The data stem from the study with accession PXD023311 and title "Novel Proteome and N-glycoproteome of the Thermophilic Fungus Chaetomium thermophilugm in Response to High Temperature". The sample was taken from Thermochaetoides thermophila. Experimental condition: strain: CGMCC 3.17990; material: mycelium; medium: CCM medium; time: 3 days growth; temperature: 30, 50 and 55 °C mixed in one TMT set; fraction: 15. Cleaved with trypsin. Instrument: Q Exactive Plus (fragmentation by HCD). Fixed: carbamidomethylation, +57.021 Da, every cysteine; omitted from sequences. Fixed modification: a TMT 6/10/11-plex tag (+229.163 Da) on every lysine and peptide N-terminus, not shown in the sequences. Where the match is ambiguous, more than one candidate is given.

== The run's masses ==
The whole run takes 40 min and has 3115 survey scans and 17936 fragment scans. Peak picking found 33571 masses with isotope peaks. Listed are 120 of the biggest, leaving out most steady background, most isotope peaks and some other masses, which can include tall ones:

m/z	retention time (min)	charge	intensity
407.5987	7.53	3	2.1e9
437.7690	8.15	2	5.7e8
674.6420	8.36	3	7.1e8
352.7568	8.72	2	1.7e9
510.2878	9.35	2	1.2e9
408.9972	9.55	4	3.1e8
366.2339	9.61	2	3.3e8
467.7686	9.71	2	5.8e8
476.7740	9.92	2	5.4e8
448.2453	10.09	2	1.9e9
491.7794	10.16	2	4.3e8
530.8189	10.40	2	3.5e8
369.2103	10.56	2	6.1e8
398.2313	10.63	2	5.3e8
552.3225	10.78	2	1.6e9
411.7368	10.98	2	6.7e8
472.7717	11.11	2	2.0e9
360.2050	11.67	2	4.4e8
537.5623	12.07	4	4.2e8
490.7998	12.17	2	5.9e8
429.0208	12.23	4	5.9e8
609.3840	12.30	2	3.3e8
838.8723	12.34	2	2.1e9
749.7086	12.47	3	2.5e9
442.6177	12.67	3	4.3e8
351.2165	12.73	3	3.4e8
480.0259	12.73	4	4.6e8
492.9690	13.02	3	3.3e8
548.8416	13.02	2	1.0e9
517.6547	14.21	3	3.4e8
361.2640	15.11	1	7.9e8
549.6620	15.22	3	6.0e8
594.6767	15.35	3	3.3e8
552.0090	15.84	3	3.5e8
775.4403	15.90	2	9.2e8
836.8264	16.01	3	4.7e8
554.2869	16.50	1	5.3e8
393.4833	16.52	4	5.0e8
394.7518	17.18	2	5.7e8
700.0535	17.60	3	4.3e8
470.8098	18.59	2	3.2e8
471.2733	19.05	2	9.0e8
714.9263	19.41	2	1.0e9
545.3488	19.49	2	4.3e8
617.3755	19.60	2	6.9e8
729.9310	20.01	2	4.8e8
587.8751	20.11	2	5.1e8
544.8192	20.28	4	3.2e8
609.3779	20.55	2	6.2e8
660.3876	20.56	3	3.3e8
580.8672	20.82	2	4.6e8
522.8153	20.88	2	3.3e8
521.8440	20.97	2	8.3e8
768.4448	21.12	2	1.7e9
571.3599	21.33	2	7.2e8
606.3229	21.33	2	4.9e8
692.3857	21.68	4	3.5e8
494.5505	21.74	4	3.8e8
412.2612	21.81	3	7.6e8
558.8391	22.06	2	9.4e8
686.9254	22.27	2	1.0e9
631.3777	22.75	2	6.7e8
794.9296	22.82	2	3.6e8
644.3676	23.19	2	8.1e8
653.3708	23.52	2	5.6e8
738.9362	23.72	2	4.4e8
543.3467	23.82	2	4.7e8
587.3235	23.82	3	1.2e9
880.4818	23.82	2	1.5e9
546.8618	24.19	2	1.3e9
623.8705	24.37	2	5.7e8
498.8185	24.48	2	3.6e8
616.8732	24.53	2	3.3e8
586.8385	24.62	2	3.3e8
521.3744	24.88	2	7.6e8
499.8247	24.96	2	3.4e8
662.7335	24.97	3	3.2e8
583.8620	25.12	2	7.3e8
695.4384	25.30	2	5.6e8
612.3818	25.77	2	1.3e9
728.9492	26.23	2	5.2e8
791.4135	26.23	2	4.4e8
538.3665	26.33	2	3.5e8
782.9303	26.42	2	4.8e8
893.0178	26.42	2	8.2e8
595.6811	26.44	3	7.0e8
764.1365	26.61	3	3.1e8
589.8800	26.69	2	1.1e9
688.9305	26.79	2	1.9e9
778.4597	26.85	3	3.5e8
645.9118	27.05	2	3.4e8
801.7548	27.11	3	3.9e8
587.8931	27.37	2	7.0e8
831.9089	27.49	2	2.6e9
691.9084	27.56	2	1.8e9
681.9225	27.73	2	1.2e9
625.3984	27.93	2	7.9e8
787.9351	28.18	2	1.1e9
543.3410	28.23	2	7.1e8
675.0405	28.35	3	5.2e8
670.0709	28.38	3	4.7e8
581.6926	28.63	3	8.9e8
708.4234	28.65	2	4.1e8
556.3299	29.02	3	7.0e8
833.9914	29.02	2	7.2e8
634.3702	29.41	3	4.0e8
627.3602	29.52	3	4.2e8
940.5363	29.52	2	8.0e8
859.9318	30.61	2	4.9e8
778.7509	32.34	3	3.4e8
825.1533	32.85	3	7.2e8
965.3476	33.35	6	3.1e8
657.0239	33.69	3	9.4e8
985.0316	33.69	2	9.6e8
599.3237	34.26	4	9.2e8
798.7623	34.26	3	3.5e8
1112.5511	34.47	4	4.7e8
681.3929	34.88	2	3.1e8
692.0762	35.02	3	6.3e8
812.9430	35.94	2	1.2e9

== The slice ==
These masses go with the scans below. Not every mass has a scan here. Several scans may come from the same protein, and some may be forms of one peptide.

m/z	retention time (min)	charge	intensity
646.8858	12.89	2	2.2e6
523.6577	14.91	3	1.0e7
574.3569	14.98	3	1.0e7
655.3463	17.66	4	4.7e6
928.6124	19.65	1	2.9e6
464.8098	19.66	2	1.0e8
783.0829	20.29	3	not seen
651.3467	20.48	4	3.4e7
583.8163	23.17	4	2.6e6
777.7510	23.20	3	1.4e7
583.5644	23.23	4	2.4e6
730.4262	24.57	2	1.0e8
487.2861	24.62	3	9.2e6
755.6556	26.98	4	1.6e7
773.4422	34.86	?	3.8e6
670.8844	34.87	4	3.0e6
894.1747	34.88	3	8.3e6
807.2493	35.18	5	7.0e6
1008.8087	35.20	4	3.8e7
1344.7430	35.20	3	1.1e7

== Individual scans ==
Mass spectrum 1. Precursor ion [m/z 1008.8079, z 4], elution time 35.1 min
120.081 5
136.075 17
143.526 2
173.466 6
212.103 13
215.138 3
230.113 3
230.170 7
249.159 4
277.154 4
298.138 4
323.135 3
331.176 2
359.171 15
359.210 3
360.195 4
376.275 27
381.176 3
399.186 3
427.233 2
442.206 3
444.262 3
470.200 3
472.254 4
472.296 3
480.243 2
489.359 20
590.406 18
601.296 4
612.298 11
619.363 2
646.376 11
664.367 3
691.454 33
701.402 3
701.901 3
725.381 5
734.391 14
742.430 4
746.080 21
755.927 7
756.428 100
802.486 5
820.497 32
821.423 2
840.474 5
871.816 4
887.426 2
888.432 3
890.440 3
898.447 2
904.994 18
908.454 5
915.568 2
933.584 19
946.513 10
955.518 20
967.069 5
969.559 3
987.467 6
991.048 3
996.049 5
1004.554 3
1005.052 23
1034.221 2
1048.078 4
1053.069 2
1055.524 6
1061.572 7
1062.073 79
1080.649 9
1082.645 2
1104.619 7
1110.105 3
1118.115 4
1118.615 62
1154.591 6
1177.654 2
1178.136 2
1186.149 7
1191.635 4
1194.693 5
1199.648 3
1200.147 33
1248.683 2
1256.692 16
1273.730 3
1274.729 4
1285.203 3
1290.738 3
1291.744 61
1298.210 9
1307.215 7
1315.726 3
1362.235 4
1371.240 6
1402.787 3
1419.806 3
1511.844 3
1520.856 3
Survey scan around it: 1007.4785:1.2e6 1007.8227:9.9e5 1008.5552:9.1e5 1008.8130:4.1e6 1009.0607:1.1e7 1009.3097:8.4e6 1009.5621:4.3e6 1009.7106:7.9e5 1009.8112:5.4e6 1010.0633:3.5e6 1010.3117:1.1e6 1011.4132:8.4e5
Assignment: ELFDSSFVKPAETVNLYLTQPNFLETTLK
Match confidence: 99%
From: peptidylprolyl isomerase (CTHT_0030680, G0S447, Chaetomium thermophilum)
Interpreted peaks:
120.081: imm(F)
136.075: imm(Y)
212.103: int PN
215.138: int LT
230.113: int TQ
230.170: intact tag
249.159: int LY-CO
277.154: int LY
298.138: int PAE
359.171: int PNF
359.210: b1+
376.275: y1+
399.186: int PAET
472.254: int PNFL
472.296: b2+
489.359: y2+
590.406: y3+
601.296: int PNFLE
612.298: int PAETVN
619.363: b3+
646.376: y9++
691.454: y4+
701.402: y10-H2O++
701.901: y10-H2O++ iso1
734.391: b4+
756.428: b9++
802.486: y5-H2O+
820.497: y5+
821.423: b5+
840.474: b11++
890.440: b6-H2O+
904.994: b12++
908.454: b6+
915.568: y6-H2O+
933.584: y6+
946.513: b13-H2O++
955.518: b13++
996.049: b14-H2O++
1004.554: prec-NH3++++
1005.052: b14++
1053.069: b15-H2O++
1055.524: b7+
1062.073: b15++
1080.649: y7+
1110.105: b16-NH3++
1118.615: b16++
1154.591: b8+
1177.654: y8-NH3+
1191.635: b17-NH3++
1194.693: y8+
1200.147: b17++
1256.692: b18++
1273.730: y9-H2O+
1274.729: y9-NH3+
1291.744: y9+
1298.210: b19-H2O++
1307.215: b19++
1362.235: b20-H2O++
1371.240: b20++
1402.787: y10-NH3+
1419.806: y10+
1511.844: b9+
1520.856: y11+

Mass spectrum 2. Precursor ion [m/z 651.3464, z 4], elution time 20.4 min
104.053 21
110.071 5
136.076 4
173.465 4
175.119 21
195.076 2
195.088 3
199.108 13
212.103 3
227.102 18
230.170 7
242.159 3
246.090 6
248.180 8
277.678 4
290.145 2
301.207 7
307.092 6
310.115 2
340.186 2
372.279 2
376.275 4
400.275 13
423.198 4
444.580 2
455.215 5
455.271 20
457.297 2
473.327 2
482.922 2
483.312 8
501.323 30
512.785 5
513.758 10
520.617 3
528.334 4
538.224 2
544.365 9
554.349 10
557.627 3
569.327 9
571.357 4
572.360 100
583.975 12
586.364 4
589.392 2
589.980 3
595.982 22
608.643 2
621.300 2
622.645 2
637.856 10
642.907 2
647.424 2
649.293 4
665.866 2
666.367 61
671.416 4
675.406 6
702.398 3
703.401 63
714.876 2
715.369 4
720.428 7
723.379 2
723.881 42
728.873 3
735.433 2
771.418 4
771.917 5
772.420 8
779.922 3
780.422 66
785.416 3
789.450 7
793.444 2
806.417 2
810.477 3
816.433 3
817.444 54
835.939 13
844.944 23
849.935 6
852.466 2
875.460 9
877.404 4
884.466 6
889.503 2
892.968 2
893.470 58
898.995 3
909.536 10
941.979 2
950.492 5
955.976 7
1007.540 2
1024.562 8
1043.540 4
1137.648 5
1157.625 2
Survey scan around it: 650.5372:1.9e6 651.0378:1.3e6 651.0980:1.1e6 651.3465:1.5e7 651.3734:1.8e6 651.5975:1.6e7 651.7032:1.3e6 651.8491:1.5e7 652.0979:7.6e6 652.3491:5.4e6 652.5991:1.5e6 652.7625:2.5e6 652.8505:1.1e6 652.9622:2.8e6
Assignment: AVTAMNPELDGHIDVYKDR
Match confidence: 99%
From: peptidylprolyl isomerase (CTHT_0030680, G0S447, Chaetomium thermophilum)
Interpreted peaks:
104.053: imm(M)
110.071: imm(H)
136.076: imm(Y)
175.119: y1+
195.088: int GH
199.108: int PE-CO
212.103: int NP
227.102: int PE
230.170: intact tag
246.090: int MN
290.145: y2+
301.207: b1+
310.115: int DGH
340.186: int PEL
372.279: a2+
400.275: b2+
423.198: int LDGH
444.580: y9+++
455.215: int PELD
455.271: y5++
473.327: a3+
482.922: y10+++
483.312: b3-H2O+
501.323: b3+
512.785: y6++
520.617: y11+++
544.365: a4+
554.349: b4-H2O+
569.327: y7++
572.360: b4+
595.982: y13+++
637.856: y8++
649.293: int PELDGH
666.367: y9++
675.406: a5+
703.401: b5+
714.876: y10-H2O++
715.369: y10-NH3++
723.881: y10++
771.418: y11-H2O++
771.917: y11-H2O++ iso1
772.420: y11-H2O++ iso2
780.422: y11++
789.450: a6+
793.444: y4-NH3+
817.444: b6+
835.939: y12-H2O++
844.944: y12++
884.466: y13-H2O++
893.470: y13++
909.536: y5+
941.979: y14-NH3++
950.492: y14++
1007.540: y6-NH3+
1024.562: y6+
1043.540: b8+
1137.648: y7+

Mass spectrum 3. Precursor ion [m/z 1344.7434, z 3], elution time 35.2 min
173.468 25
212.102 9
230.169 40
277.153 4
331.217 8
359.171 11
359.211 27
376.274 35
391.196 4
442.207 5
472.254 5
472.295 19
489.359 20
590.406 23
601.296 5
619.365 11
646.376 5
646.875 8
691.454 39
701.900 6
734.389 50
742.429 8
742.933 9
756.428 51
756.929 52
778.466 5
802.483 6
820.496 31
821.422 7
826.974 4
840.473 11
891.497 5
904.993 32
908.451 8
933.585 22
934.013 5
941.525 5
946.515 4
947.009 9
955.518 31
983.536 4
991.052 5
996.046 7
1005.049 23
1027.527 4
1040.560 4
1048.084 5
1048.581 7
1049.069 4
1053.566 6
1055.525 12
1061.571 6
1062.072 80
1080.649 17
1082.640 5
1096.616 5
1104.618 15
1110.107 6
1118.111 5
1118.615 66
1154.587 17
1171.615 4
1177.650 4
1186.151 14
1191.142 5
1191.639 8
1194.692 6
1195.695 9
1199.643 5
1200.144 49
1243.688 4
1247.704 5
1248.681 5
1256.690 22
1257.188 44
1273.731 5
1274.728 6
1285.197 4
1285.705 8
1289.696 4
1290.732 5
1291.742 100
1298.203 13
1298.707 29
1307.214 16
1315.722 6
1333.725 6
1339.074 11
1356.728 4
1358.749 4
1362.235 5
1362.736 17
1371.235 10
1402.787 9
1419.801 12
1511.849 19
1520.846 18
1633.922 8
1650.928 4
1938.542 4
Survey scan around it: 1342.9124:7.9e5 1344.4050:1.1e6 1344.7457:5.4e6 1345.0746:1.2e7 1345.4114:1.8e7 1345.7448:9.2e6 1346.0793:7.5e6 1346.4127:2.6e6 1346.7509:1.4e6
Same neutral mass as scan 1, in a different charge state and at about the same time. Shared peaks include scan 1's y5+, y6+, y7+, y8+, y9+, y9++, y10+ and y11+.
Assignment: ELFDSSFVKPAETVNLYLTQPNFLETTLK
Match confidence: 99%
From: peptidylprolyl isomerase (CTHT_0030680, G0S447, Chaetomium thermophilum)
Interpreted peaks:
212.102: int PN
230.169: intact tag
277.153: int LY
331.217: a1+
359.171: int PNF
359.211: b1+
376.274: y1+
391.196: int NLY
472.254: int PNFL
472.295: b2+
489.359: y2+
590.406: y3+
601.296: int PNFLE
619.365: b3+
646.376: y9++
646.875: y9++ iso1
691.454: y4+
734.389: b4+
756.428: b9++
756.929: b9++ iso1
802.483: y5-H2O+
820.496: y5+
821.422: b5+
840.473: b11++
904.993: b12++
908.451: b6+
933.585: y6+
946.515: b13-H2O++
947.009: b13-NH3++
955.518: b13++
996.046: b14-H2O++
1005.049: b14++
1027.527: a7+
1053.566: b15-NH3++
1055.525: b7+
1062.072: b15++
1080.649: y7+
1110.107: b16-NH3++
1118.615: b16++
1154.587: b8+
1191.142: b17-H2O++
1191.639: b17-NH3++
1194.692: y8+
1195.695: y8+ iso1
1200.144: b17++
1256.690: b18++
1257.188: b18++ iso1
1273.731: y9-H2O+
1274.728: y9-NH3+
1291.742: y9+
1298.203: b19-H2O++
1298.707: b19-NH3++
1307.214: b19++
1339.074: prec-NH3+++
1362.235: b20-H2O++
1362.736: b20-NH3++
1371.235: b20++
1419.801: y10+
1511.849: b9+
1520.846: y11+
1633.922: y12+

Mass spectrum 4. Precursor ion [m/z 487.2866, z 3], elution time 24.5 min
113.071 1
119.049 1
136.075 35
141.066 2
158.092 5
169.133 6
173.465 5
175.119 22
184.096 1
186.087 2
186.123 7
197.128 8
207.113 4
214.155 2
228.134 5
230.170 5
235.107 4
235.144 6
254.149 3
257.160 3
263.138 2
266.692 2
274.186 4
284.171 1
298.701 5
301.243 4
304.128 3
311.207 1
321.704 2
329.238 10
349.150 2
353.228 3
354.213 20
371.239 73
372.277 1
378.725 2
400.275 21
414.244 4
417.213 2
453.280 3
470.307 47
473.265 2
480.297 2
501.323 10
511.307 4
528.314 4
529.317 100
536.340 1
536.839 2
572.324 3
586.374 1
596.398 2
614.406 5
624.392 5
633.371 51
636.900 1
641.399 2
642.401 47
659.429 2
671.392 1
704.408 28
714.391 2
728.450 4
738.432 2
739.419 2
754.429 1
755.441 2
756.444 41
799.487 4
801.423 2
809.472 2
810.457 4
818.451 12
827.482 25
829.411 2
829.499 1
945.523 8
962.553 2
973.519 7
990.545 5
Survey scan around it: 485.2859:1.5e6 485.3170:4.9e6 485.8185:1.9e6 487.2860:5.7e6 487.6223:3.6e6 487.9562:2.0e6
Assignment: VAELNAYVPVR
Match confidence: 99%
From: peptidylprolyl isomerase (CTHT_0030680, G0S447, Chaetomium thermophilum)
Interpreted peaks:
136.075: imm(Y)
158.092: y1-NH3+
169.133: int VP-CO
175.119: y1+
186.087: int NA
186.123: y3++
197.128: int VP
207.113: int AY-CO
228.134: int LN
230.170: intact tag
235.107: int AY
235.144: int YV-CO
257.160: y2-NH3+
263.138: int YV
274.186: y2+
301.243: a1+
329.238: b1+
349.150: int NAY
353.228: y3-H2O+
354.213: y3-NH3+
371.239: y3+
372.277: a2+
400.275: b2+
453.280: y4-NH3+
470.307: y4+
501.323: a3+
511.307: b3-H2O+
529.317: b3+
614.406: a4+
624.392: b4-H2O+
633.371: y5+
642.401: b4+
704.408: y6+
728.450: a5+
738.432: b5-H2O+
739.419: b5-NH3+
756.444: b5+
799.487: a6+
801.423: y7-NH3+
809.472: b6-H2O+
810.457: b6-NH3+
818.451: y7+
827.482: b6+
962.553: a7+
973.519: b7-NH3+
990.545: b7+

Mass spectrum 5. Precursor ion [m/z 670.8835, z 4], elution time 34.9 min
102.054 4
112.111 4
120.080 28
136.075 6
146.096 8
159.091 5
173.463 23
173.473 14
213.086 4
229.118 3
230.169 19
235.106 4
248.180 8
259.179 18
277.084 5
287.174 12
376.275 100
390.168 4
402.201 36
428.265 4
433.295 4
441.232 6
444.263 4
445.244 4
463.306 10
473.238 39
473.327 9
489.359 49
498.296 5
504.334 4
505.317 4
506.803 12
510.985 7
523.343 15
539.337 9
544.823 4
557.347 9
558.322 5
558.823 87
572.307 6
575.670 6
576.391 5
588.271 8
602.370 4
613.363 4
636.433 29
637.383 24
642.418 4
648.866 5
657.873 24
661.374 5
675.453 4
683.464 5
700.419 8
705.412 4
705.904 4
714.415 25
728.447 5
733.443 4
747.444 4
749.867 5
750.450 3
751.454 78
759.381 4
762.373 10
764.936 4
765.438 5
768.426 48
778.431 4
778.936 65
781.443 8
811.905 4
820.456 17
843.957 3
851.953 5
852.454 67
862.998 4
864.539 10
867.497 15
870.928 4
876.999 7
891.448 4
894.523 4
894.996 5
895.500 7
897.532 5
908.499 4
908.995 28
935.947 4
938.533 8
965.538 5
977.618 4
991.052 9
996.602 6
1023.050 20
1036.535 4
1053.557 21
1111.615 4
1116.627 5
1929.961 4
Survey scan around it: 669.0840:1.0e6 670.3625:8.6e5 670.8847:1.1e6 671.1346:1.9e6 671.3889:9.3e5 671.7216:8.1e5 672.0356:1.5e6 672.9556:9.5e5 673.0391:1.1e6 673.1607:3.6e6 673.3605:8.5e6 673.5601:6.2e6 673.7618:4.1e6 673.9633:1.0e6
Assignment: QTGNEKPTLEM(ox)LLDFLK
Match confidence: 99%
From: peptidylprolyl isomerase (CTHT_0030680, G0S447, Chaetomium thermophilum)
Interpreted peaks:
102.054: imm(E)
120.080: imm(F)
229.118: int LD
230.169: intact tag
277.084: int EM(ox)
376.275: y1+
390.168: int LEM(ox)
441.232: int PTLE
489.359: y2+
558.823: b6++
588.271: int PTLEM(ox)
636.433: y3+
648.866: b8-H2O++
657.873: b8++
705.412: b9-H2O++
705.904: b9-NH3++
714.415: b9++
733.443: y4-H2O+
751.454: y4+
759.381: b5+
778.936: b10++
852.454: b11++
864.539: y5+
908.995: b12++
965.538: b13++
977.618: y6+
1023.050: b14++

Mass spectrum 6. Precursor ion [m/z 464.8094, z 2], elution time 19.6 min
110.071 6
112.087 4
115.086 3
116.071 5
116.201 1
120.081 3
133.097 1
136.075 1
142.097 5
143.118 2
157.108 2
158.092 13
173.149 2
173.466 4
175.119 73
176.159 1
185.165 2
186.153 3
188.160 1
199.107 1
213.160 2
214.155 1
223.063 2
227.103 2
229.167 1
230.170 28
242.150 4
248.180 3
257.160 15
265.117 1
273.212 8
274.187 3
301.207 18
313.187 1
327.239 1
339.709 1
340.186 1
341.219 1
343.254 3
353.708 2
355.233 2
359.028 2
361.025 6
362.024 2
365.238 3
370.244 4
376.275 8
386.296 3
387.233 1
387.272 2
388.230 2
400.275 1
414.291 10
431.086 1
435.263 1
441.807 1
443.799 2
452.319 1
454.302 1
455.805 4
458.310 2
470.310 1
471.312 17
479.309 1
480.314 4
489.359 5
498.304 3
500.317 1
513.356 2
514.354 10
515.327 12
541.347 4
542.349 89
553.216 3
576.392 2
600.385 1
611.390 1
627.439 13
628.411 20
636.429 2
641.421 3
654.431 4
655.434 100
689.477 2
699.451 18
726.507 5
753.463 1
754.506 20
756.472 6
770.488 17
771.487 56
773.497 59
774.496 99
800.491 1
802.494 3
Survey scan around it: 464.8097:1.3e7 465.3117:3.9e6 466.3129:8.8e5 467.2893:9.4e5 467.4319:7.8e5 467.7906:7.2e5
Assignment: ALGALVR
Match confidence: 99%
From: Probable aspartate--tRNA ligase, cytoplasmic (CTHT_0014660, G0S1S7, Chaetomium thermophilum)
Interpreted peaks:
112.087: imm(R-NH3)
157.108: y1-H2O+
158.092: y1-NH3+
175.119: y1+
185.165: int LV-CO
213.160: int LV
230.170: intact tag
242.150: int LGA
257.160: y2-NH3+
273.212: a1+
274.187: y2+
301.207: b1+
341.219: int GALV
355.233: int LGAL
370.244: y3-NH3+
386.296: a2+
387.272: y3+
414.291: b2+
455.805: prec-H2O++
458.310: y4+
471.312: b3+
498.304: y5-NH3+
514.354: a4+
515.327: y5+
542.349: b4+
611.390: y6-NH3+
627.439: a5+
628.411: y6+
655.434: b5+
726.507: a6+
754.506: b6+

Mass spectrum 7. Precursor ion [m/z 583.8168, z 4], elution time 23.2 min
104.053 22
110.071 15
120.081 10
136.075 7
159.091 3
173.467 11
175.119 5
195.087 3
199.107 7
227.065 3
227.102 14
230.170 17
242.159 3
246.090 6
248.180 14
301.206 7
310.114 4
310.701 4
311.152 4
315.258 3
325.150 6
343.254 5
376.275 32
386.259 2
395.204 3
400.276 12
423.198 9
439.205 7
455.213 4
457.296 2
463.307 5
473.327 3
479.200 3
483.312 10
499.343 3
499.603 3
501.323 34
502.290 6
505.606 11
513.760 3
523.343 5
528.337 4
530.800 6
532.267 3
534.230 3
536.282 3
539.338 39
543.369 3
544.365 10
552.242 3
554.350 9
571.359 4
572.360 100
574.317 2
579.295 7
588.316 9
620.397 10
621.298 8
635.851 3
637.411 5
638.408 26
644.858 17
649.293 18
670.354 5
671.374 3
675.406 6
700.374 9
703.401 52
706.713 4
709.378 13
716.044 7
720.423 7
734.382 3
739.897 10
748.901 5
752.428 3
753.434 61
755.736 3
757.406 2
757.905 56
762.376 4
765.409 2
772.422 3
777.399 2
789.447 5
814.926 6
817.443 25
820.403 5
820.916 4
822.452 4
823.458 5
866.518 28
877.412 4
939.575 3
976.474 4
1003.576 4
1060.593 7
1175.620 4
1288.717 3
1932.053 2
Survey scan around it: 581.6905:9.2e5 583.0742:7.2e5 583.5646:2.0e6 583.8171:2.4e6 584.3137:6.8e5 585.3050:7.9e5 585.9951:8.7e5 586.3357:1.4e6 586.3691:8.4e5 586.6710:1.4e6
Assignment: AVTAMNPELDGHIDVYK picked at isotope +1
Match confidence: 99%
From: peptidylprolyl isomerase (CTHT_0030680, G0S447, Chaetomium thermophilum)
Interpreted peaks:
104.053: imm(M)
110.071: imm(H)
136.075: imm(Y)
195.087: int GH
199.107: int PE-CO
227.102: int PE
230.170: intact tag
246.090: int MN
301.206: b1+
310.114: int DGH
376.275: y1+
400.276: b2+
423.198: int LDGH
455.213: int PELD
473.327: a3+
483.312: b3-H2O+
501.323: b3+
502.290: y6++
505.606: y11+++
530.800: y7++
539.338: y2+
544.365: a4+
554.350: b4-H2O+
572.360: b4+
588.316: y8++
620.397: y3-H2O+
635.851: y9-H2O++
638.408: y3+
644.858: y9++
649.293: int PELDGH
675.406: a5+
700.374: y10-H2O++
703.401: b5+
709.378: y10++
748.901: y11-H2O++
753.434: y4+
757.905: y11++
789.447: a6+
814.926: y12++
817.443: b6+
866.518: y5+
1003.576: y6+
1060.593: y7+
1175.620: y8+
1288.717: y9+

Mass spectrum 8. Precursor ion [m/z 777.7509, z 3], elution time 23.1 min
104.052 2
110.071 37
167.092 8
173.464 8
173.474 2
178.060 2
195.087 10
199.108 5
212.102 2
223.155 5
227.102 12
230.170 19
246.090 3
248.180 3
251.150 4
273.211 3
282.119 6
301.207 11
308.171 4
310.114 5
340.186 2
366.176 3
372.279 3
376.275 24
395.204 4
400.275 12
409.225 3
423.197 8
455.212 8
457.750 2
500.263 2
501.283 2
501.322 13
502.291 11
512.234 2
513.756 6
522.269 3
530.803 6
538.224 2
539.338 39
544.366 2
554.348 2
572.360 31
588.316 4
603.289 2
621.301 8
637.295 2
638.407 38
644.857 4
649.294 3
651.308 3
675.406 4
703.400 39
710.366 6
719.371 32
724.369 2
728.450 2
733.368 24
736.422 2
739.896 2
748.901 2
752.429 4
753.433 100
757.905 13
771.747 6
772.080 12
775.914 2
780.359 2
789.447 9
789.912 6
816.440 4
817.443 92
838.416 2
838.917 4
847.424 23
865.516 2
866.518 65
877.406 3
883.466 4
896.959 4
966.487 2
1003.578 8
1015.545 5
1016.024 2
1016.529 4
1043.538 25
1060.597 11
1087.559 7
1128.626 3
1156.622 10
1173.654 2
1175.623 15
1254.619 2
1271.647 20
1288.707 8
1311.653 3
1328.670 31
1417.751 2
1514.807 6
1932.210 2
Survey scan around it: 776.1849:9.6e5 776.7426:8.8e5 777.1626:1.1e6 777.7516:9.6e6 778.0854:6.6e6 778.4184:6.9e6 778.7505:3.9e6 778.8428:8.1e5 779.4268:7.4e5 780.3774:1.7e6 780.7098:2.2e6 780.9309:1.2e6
Against scan 2, the neutral mass is about 271.13 Da lighter. Recurring here: that scan's b1+, b2+, b3+, b4+, b5+, b6+ and b8+. Shifted by that mass, divided by the ion's charge: scan 2's y5+ to 638.407 (y3+ here), y6+ to 753.433 (y4+ here), y7+ to 866.518 (y5+ here), y8++ to 502.291 (y6++ here), y9++ to 530.803 (y7++ here).
Assignment: AVTAMNPELDGHIDVYK
Match confidence: 99%
From: peptidylprolyl isomerase (CTHT_0030680, G0S447, Chaetomium thermophilum)
Interpreted peaks:
104.052: imm(M)
110.071: imm(H)
167.092: int GH-CO
195.087: int GH
199.108: int PE-CO
212.102: int NP
223.155: int HI-CO
227.102: int PE
230.170: intact tag
246.090: int MN
251.150: int HI
273.211: a1+
301.207: b1+
308.171: int GHI
310.114: int DGH
340.186: int PEL
366.176: int HID
372.279: a2+
376.275: y1+
400.275: b2+
423.197: int LDGH
455.212: int PELD
501.322: b3+
502.291: y6++
512.234: int PELDG
530.803: y7++
539.338: y2+
544.366: a4+
554.348: b4-H2O+
572.360: b4+
588.316: y8++
638.407: y3+
644.857: y9++
649.294: int PELDGH
675.406: a5+
703.400: b5+
724.369: b12-H2O++
733.368: b12++
748.901: y11-H2O++
753.433: y4+
757.905: y11++
771.747: prec-H2O+++
772.080: prec-NH3+++
789.447: a6+
789.912: b13++
817.443: b6+
838.416: b14-H2O++
838.917: b14-NH3++
847.424: b14++
866.518: y5+
896.959: b15++
966.487: y15++
1003.578: y6+
1015.545: a8+
1016.024: y16++
1016.529: y16++ iso1
1043.538: b8+
1060.597: y7+
1128.626: a9+
1156.622: b9+
1175.623: y8+
1254.619: b10-NH3+
1271.647: b10+
1288.707: y9+
1311.653: b11-NH3+
1328.670: b11+
1417.751: y10+
1514.807: y11+

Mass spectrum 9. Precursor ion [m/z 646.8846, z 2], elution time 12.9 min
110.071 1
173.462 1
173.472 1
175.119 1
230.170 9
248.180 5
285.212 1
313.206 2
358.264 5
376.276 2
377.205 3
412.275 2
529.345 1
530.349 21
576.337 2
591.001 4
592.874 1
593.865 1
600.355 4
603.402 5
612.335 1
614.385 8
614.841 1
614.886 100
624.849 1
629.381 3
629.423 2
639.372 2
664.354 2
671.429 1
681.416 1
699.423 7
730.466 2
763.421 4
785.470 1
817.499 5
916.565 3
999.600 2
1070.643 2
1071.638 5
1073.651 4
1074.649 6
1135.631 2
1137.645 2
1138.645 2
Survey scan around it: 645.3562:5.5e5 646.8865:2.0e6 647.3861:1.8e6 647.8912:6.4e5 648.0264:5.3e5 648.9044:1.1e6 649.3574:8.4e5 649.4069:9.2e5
Assignment: M(ox)VSTVPGK
Match confidence: 99%
From: Tubulin gamma chain (CTHT_0046010, G0S9I5, Chaetomium thermophilum)
Interpreted peaks:
230.170: intact tag
358.264: y1-H2O+
376.276: y1+
377.205: b1+
412.275: b2-CH4SO+
530.349: y3+
600.355: b4-CH4SO+
614.886: prec-CH4SO++
629.423: y4+
664.354: b4+
699.423: b5-CH4SO+
730.466: y5+
763.421: b5+
817.499: y6+
916.565: y7+

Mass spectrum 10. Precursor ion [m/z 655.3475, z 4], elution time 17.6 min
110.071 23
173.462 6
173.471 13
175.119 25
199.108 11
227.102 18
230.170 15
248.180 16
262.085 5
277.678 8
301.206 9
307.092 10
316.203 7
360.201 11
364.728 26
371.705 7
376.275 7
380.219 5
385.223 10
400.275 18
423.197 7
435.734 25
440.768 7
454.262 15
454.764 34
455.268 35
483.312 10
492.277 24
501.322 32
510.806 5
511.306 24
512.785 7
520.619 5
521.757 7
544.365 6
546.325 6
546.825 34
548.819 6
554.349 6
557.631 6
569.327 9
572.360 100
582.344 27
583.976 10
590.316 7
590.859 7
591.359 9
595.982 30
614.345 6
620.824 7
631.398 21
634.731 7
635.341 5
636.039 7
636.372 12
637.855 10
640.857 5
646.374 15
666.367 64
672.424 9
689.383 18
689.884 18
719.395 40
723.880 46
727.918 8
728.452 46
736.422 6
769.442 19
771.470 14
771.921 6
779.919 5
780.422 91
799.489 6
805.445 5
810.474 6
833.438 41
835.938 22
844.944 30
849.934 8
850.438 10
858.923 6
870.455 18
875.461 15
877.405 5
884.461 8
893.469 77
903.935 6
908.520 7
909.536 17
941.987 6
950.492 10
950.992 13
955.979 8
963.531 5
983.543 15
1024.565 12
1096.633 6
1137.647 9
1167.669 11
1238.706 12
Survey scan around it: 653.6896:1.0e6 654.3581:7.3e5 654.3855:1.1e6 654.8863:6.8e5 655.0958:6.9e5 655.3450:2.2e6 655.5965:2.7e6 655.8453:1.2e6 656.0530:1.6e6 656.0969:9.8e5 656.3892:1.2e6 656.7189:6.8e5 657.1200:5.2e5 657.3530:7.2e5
Compared with scan 2, the neutral mass is about 16.00 Da heavier. Recurring here: scan 2's y9++, y10++, y11++, y11+++, y12++, y13++, y13+++ and y14++. Moved by the same mass: scan 2's b5+ to 719.395, b6+ to 833.438.
Assignment: AVTAM(ox)NPELDGHIDVYKDR
Match confidence: 99%
From: peptidylprolyl isomerase (CTHT_0030680, G0S447, Chaetomium thermophilum)
Interpreted peaks:
110.071: imm(H)
175.119: y1+
199.108: int PE-CO
227.102: int PE
230.170: intact tag
262.085: int M(ox)N
301.206: b1+
400.275: b2+
423.197: int LDGH
455.268: y5++
483.312: b3-H2O+
501.322: b3+
512.785: y6++
520.619: y11+++
544.365: a4+
554.349: b4-H2O+
569.327: y7++
572.360: b4+
595.982: y13+++
637.855: y8++
666.367: y9++
719.395: b5+
723.880: y10++
769.442: b6-CH4SO+
780.422: y11++
805.445: a6+
810.474: y4+
833.438: b6+
835.938: y12-H2O++
844.944: y12++
884.461: y13-H2O++
893.469: y13++
909.536: y5+
950.492: y14++
950.992: y14++ iso1
1024.565: y6+
1137.647: y7+
Further peaks fit a co-eluting peptide: QQQQQLLAAPPGTK, 3+, precursor 656.06. Ions: y1+ 376.275, b3+ 614.345, y4+ 631.398, y5+ 728.452, y6+ 799.489, b6+ 983.543, b7+ 1096.633, b8+ 1167.669, b9+ 1238.706

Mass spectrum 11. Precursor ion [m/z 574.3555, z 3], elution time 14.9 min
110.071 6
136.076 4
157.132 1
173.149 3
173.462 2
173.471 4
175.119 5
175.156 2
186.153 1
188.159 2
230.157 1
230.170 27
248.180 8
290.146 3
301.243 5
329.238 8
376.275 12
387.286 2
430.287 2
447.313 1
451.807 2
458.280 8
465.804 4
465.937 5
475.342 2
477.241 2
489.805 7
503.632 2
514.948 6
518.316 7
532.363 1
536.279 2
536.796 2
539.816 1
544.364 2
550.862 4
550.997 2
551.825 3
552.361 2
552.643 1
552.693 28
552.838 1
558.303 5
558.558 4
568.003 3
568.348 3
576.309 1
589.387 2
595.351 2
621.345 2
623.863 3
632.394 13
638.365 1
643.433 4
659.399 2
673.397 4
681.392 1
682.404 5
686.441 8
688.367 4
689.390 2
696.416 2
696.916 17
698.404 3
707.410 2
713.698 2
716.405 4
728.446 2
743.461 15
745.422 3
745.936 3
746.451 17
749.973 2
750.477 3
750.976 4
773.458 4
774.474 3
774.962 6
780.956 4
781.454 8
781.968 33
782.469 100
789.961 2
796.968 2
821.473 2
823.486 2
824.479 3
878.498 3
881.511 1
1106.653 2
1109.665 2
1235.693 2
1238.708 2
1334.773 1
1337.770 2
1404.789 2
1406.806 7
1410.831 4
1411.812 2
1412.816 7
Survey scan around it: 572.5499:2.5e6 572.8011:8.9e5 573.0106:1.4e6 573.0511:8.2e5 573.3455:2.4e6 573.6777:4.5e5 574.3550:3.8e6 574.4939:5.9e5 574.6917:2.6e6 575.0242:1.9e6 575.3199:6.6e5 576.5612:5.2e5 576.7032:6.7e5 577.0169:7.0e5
Assignment: VEYKGPGGVK
Match confidence: 99%
From: peptidylprolyl isomerase (CTHT_0030680, G0S447, Chaetomium thermophilum)
Interpreted peaks:
136.076: imm(Y)
230.170: intact tag
301.243: a1+
329.238: b1+
376.275: y1+
430.287: a2+
458.280: b2+
475.342: y2+
489.805: b4++
518.316: b5++
532.363: y3+
550.862: y7++
568.348: prec-H2O+++
589.387: y4+
595.351: b7++
621.345: b3+
623.863: b8++
632.394: y8++
673.397: b9++
686.441: y5+
696.916: y9++
743.461: y6+

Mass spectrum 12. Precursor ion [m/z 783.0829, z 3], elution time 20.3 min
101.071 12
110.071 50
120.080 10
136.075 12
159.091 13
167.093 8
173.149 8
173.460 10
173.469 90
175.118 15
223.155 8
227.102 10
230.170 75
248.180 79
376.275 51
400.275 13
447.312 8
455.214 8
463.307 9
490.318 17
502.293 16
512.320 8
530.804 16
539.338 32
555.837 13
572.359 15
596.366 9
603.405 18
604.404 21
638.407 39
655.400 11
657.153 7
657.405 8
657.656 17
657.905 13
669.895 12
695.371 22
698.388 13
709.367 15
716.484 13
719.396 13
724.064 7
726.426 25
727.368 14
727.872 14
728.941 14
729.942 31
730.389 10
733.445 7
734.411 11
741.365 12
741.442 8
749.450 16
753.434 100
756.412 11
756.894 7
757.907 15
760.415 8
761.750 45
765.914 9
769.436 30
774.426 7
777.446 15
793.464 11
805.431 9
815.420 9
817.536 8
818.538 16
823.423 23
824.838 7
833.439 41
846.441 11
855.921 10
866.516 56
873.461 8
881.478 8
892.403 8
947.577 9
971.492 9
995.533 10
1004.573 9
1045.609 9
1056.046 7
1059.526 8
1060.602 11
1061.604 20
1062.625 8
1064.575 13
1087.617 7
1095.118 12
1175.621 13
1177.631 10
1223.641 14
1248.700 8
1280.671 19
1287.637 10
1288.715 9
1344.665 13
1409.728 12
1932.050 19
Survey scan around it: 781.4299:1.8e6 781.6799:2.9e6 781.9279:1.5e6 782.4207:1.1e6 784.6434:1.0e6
Against scan 8, this peptide measures about 16.00 Da heavier. Shared peaks include scan 8's y4+, y5+, y6++, y7+, y7++, y8+, y9+ and y11++. Moved by the same mass: that scan's b5+ to 719.396, b6+ to 833.439, b8+ to 1059.526, b10+ to 1287.637, b11+ to 1344.665.
Assignment: AVTAM(ox)NPELDGHIDVYK
Match confidence: 99%
From: peptidylprolyl isomerase (CTHT_0030680, G0S447, Chaetomium thermophilum)
Interpreted peaks:
110.071: imm(H)
136.075: imm(Y)
230.170: intact tag
376.275: y1+
400.275: b2+
455.214: int PELD
502.293: y6++
530.804: y7++
539.338: y2+
572.359: b4+
638.407: y3+
655.400: b5-CH4SO+
719.396: b5+
741.365: b12++
753.434: y4+
757.907: y11++
761.750: prec-CH4SO+++
769.436: b6-CH4SO+
815.420: b6-H2O+
833.439: b6+
866.516: y5+
995.533: b8-CH4SO+
1059.526: b8+
1060.602: y7+
1175.621: y8+
1223.641: b10-CH4SO+
1280.671: b11-CH4SO+
1287.637: b10+
1288.715: y9+
1344.665: b11+

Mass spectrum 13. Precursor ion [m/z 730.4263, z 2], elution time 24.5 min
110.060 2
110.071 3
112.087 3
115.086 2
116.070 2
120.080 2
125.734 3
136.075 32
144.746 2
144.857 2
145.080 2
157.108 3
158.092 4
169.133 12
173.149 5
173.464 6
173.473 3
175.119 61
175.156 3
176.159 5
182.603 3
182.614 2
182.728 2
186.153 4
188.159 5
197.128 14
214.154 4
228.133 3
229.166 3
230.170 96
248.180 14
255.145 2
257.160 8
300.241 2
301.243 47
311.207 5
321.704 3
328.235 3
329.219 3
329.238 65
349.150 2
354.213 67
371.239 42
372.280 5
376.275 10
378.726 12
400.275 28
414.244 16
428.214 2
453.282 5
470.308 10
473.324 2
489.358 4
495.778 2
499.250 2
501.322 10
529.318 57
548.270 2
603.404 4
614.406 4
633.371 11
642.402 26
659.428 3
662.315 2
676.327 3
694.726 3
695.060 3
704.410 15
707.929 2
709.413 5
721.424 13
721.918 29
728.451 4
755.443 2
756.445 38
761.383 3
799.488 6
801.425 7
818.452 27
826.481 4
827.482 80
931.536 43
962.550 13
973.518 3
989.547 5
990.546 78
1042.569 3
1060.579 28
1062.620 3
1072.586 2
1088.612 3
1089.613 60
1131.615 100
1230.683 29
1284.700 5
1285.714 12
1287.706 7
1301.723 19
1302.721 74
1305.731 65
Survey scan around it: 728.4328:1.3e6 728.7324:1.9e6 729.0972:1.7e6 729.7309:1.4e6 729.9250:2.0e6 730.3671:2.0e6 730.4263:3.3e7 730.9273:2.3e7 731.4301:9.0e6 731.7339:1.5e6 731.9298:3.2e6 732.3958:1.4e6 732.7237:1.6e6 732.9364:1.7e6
The same neutral mass as scan 4, in a different charge state and at about the same time. Recurring here: that scan's b6+, b7+, y1+, y3+, y4+, y5+, y6+ and y7+.
Assignment: VAELNAYVPVR
Match confidence: 99%
From: peptidylprolyl isomerase (CTHT_0030680, G0S447, Chaetomium thermophilum)
Interpreted peaks:
112.087: imm(R-NH3)
136.075: imm(Y)
157.108: y1-H2O+
158.092: y1-NH3+
169.133: int VP-CO
175.119: y1+
197.128: int VP
228.133: int LN
230.170: intact tag
257.160: y2-NH3+
301.243: a1+
329.238: b1+
349.150: int NAY
354.213: y3-NH3+
371.239: y3+
372.280: a2+
400.275: b2+
428.214: int AELN
453.282: y4-NH3+
470.308: y4+
501.322: a3+
529.318: b3+
614.406: a4+
633.371: y5+
642.402: b4+
704.410: y6+
721.424: prec-H2O++
721.918: prec-NH3++
728.451: a5+
756.445: b5+
799.488: a6+
801.425: y7-NH3+
818.452: y7+
827.482: b6+
931.536: y8+
962.550: a7+
973.518: b7-NH3+
990.546: b7+
1042.569: y9-H2O+
1060.579: y9+
1072.586: b8-NH3+
1089.613: b8+
1131.615: y10+

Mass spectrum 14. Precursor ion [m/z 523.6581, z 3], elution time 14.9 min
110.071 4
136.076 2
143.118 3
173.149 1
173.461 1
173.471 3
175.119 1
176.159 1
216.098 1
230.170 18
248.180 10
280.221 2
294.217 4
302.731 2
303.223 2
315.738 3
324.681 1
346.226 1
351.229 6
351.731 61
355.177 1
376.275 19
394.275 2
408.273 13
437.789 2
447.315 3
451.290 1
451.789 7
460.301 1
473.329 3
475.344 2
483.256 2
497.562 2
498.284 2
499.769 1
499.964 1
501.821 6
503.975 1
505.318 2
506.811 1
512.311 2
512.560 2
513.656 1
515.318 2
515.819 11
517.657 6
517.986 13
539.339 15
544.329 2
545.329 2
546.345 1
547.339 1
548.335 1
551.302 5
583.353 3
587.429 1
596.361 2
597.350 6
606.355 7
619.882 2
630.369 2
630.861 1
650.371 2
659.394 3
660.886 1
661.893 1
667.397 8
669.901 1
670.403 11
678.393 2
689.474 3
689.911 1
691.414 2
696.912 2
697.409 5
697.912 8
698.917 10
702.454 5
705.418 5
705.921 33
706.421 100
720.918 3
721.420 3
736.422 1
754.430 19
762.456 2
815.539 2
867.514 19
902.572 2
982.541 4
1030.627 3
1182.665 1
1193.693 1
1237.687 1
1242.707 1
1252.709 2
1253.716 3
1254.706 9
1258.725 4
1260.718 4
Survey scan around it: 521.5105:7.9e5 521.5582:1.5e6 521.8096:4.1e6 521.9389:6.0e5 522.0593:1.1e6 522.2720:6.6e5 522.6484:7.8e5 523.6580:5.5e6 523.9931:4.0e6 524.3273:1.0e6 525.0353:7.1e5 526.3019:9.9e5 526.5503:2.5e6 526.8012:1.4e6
Assignment: KDISQYK
Match confidence: 99%
From: peptidylprolyl isomerase (CTHT_0030680, G0S447, Chaetomium thermophilum)
Interpreted peaks:
136.076: imm(Y)
230.170: intact tag
294.217: b1++
351.731: b2++
376.275: y1+
408.273: b3++
451.789: b4++
483.256: y6-NH3++
506.811: b5-H2O++
515.819: b5++
517.657: prec-H2O+++
517.986: prec-NH3+++
539.339: y2+
587.429: b1+
597.350: b6++
650.371: y3-NH3+
667.397: y3+
702.454: b2+
736.422: y4-H2O+
754.430: y4+
815.539: b3+
867.514: y5+
902.572: b4+
982.541: y6+
1030.627: b5+
1193.693: b6+

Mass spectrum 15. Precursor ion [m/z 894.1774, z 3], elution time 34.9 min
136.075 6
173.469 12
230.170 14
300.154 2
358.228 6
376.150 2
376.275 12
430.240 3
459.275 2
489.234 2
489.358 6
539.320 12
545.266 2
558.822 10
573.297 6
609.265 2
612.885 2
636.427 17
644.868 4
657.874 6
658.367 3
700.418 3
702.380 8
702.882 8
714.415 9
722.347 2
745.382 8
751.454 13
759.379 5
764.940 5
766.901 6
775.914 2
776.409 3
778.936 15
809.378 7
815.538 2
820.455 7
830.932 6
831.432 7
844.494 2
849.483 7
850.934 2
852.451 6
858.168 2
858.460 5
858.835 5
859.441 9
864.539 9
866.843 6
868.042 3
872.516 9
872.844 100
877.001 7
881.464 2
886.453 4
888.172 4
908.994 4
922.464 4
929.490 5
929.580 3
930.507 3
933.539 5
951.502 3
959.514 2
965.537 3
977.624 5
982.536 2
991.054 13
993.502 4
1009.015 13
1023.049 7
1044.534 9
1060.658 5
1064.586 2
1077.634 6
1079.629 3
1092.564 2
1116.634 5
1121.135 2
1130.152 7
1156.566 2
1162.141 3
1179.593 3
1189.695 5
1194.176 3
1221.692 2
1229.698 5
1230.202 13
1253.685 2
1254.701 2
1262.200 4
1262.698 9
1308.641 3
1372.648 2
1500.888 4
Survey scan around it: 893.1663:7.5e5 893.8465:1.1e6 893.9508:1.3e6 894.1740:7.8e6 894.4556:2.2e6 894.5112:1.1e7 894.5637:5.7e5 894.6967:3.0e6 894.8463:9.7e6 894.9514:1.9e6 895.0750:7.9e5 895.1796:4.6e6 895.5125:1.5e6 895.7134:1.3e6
The same neutral mass as scan 5, in a different charge state and at about the same time. The peaks in common include that scan's b13++, b14++, y1+, y2+, y3+, y4+, y5+ and y6+.
Assignment: QTGNEKPTLEM(ox)LLDFLK
Match confidence: 99%
From: peptidylprolyl isomerase (CTHT_0030680, G0S447, Chaetomium thermophilum)
Interpreted peaks:
230.170: intact tag
358.228: b1+
376.275: y1+
459.275: b2+
489.234: int M(ox)LLD
489.358: y2+
558.822: b6++
636.427: y3+
657.874: b8++
658.367: int GNEK
714.415: b9++
751.454: y4+
759.379: b5+
778.936: b10++
852.451: b11++
864.539: y5+
872.844: prec-CH4SO+++
888.172: prec-H2O+++
908.994: b12++
965.537: b13++
977.624: y6+
1023.049: b14++
1060.658: y7-CH4SO+
1116.634: b6+
1130.152: y16-CH4SO++
1162.141: y16++
1189.695: y8-CH4SO+
1500.888: y11-CH4SO+

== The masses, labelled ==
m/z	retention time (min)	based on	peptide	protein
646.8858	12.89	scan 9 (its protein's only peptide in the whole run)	M(ox)VSTVPGK	Tubulin gamma chain (G0S9I5) (rests on one peptide)
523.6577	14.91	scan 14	KDISQYK	peptidylprolyl isomerase (G0S447)
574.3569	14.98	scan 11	VEYKGPGGVK	peptidylprolyl isomerase (G0S447)
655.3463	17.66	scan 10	AVTAM(ox)NPELDGHIDVYKDR	peptidylprolyl isomerase (G0S447)
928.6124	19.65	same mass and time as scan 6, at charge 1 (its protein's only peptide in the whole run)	ALGALVR	Probable aspartate--tRNA ligase, cytoplasmic (G0S1S7) (rests on one peptide)
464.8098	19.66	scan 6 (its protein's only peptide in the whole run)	ALGALVR	Probable aspartate--tRNA ligase, cytoplasmic (G0S1S7) (rests on one peptide)
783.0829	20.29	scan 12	AVTAM(ox)NPELDGHIDVYK	peptidylprolyl isomerase (G0S447)
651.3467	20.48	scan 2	AVTAMNPELDGHIDVYKDR	peptidylprolyl isomerase (G0S447)
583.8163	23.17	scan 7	AVTAMNPELDGHIDVYK picked at isotope +1	peptidylprolyl isomerase (G0S447)
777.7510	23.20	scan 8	AVTAMNPELDGHIDVYK	peptidylprolyl isomerase (G0S447)
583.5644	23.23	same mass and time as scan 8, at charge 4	AVTAMNPELDGHIDVYK	peptidylprolyl isomerase (G0S447)
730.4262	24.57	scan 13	VAELNAYVPVR	peptidylprolyl isomerase (G0S447)
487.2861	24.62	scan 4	VAELNAYVPVR	peptidylprolyl isomerase (G0S447)
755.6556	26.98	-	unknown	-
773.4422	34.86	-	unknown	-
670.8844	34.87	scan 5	QTGNEKPTLEM(ox)LLDFLK	peptidylprolyl isomerase (G0S447)
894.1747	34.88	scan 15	QTGNEKPTLEM(ox)LLDFLK	peptidylprolyl isomerase (G0S447)
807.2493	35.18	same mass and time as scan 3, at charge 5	ELFDSSFVKPAETVNLYLTQPNFLETTLK	peptidylprolyl isomerase (G0S447)
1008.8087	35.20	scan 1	ELFDSSFVKPAETVNLYLTQPNFLETTLK	peptidylprolyl isomerase (G0S447)
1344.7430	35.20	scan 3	ELFDSSFVKPAETVNLYLTQPNFLETTLK	peptidylprolyl isomerase (G0S447)

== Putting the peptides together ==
- Scans 1, 2, 3, 4, 5, 7, 8, 10, 11, 12, 13, 14 and 15: 7 peptides of peptidylprolyl isomerase (CTHT_0030680, G0S447, Chaetomium thermophilum). These scans cover residues 258-268, 655-673, 772-817, 1042-1048 and 1070-1079 of its 1181 residues.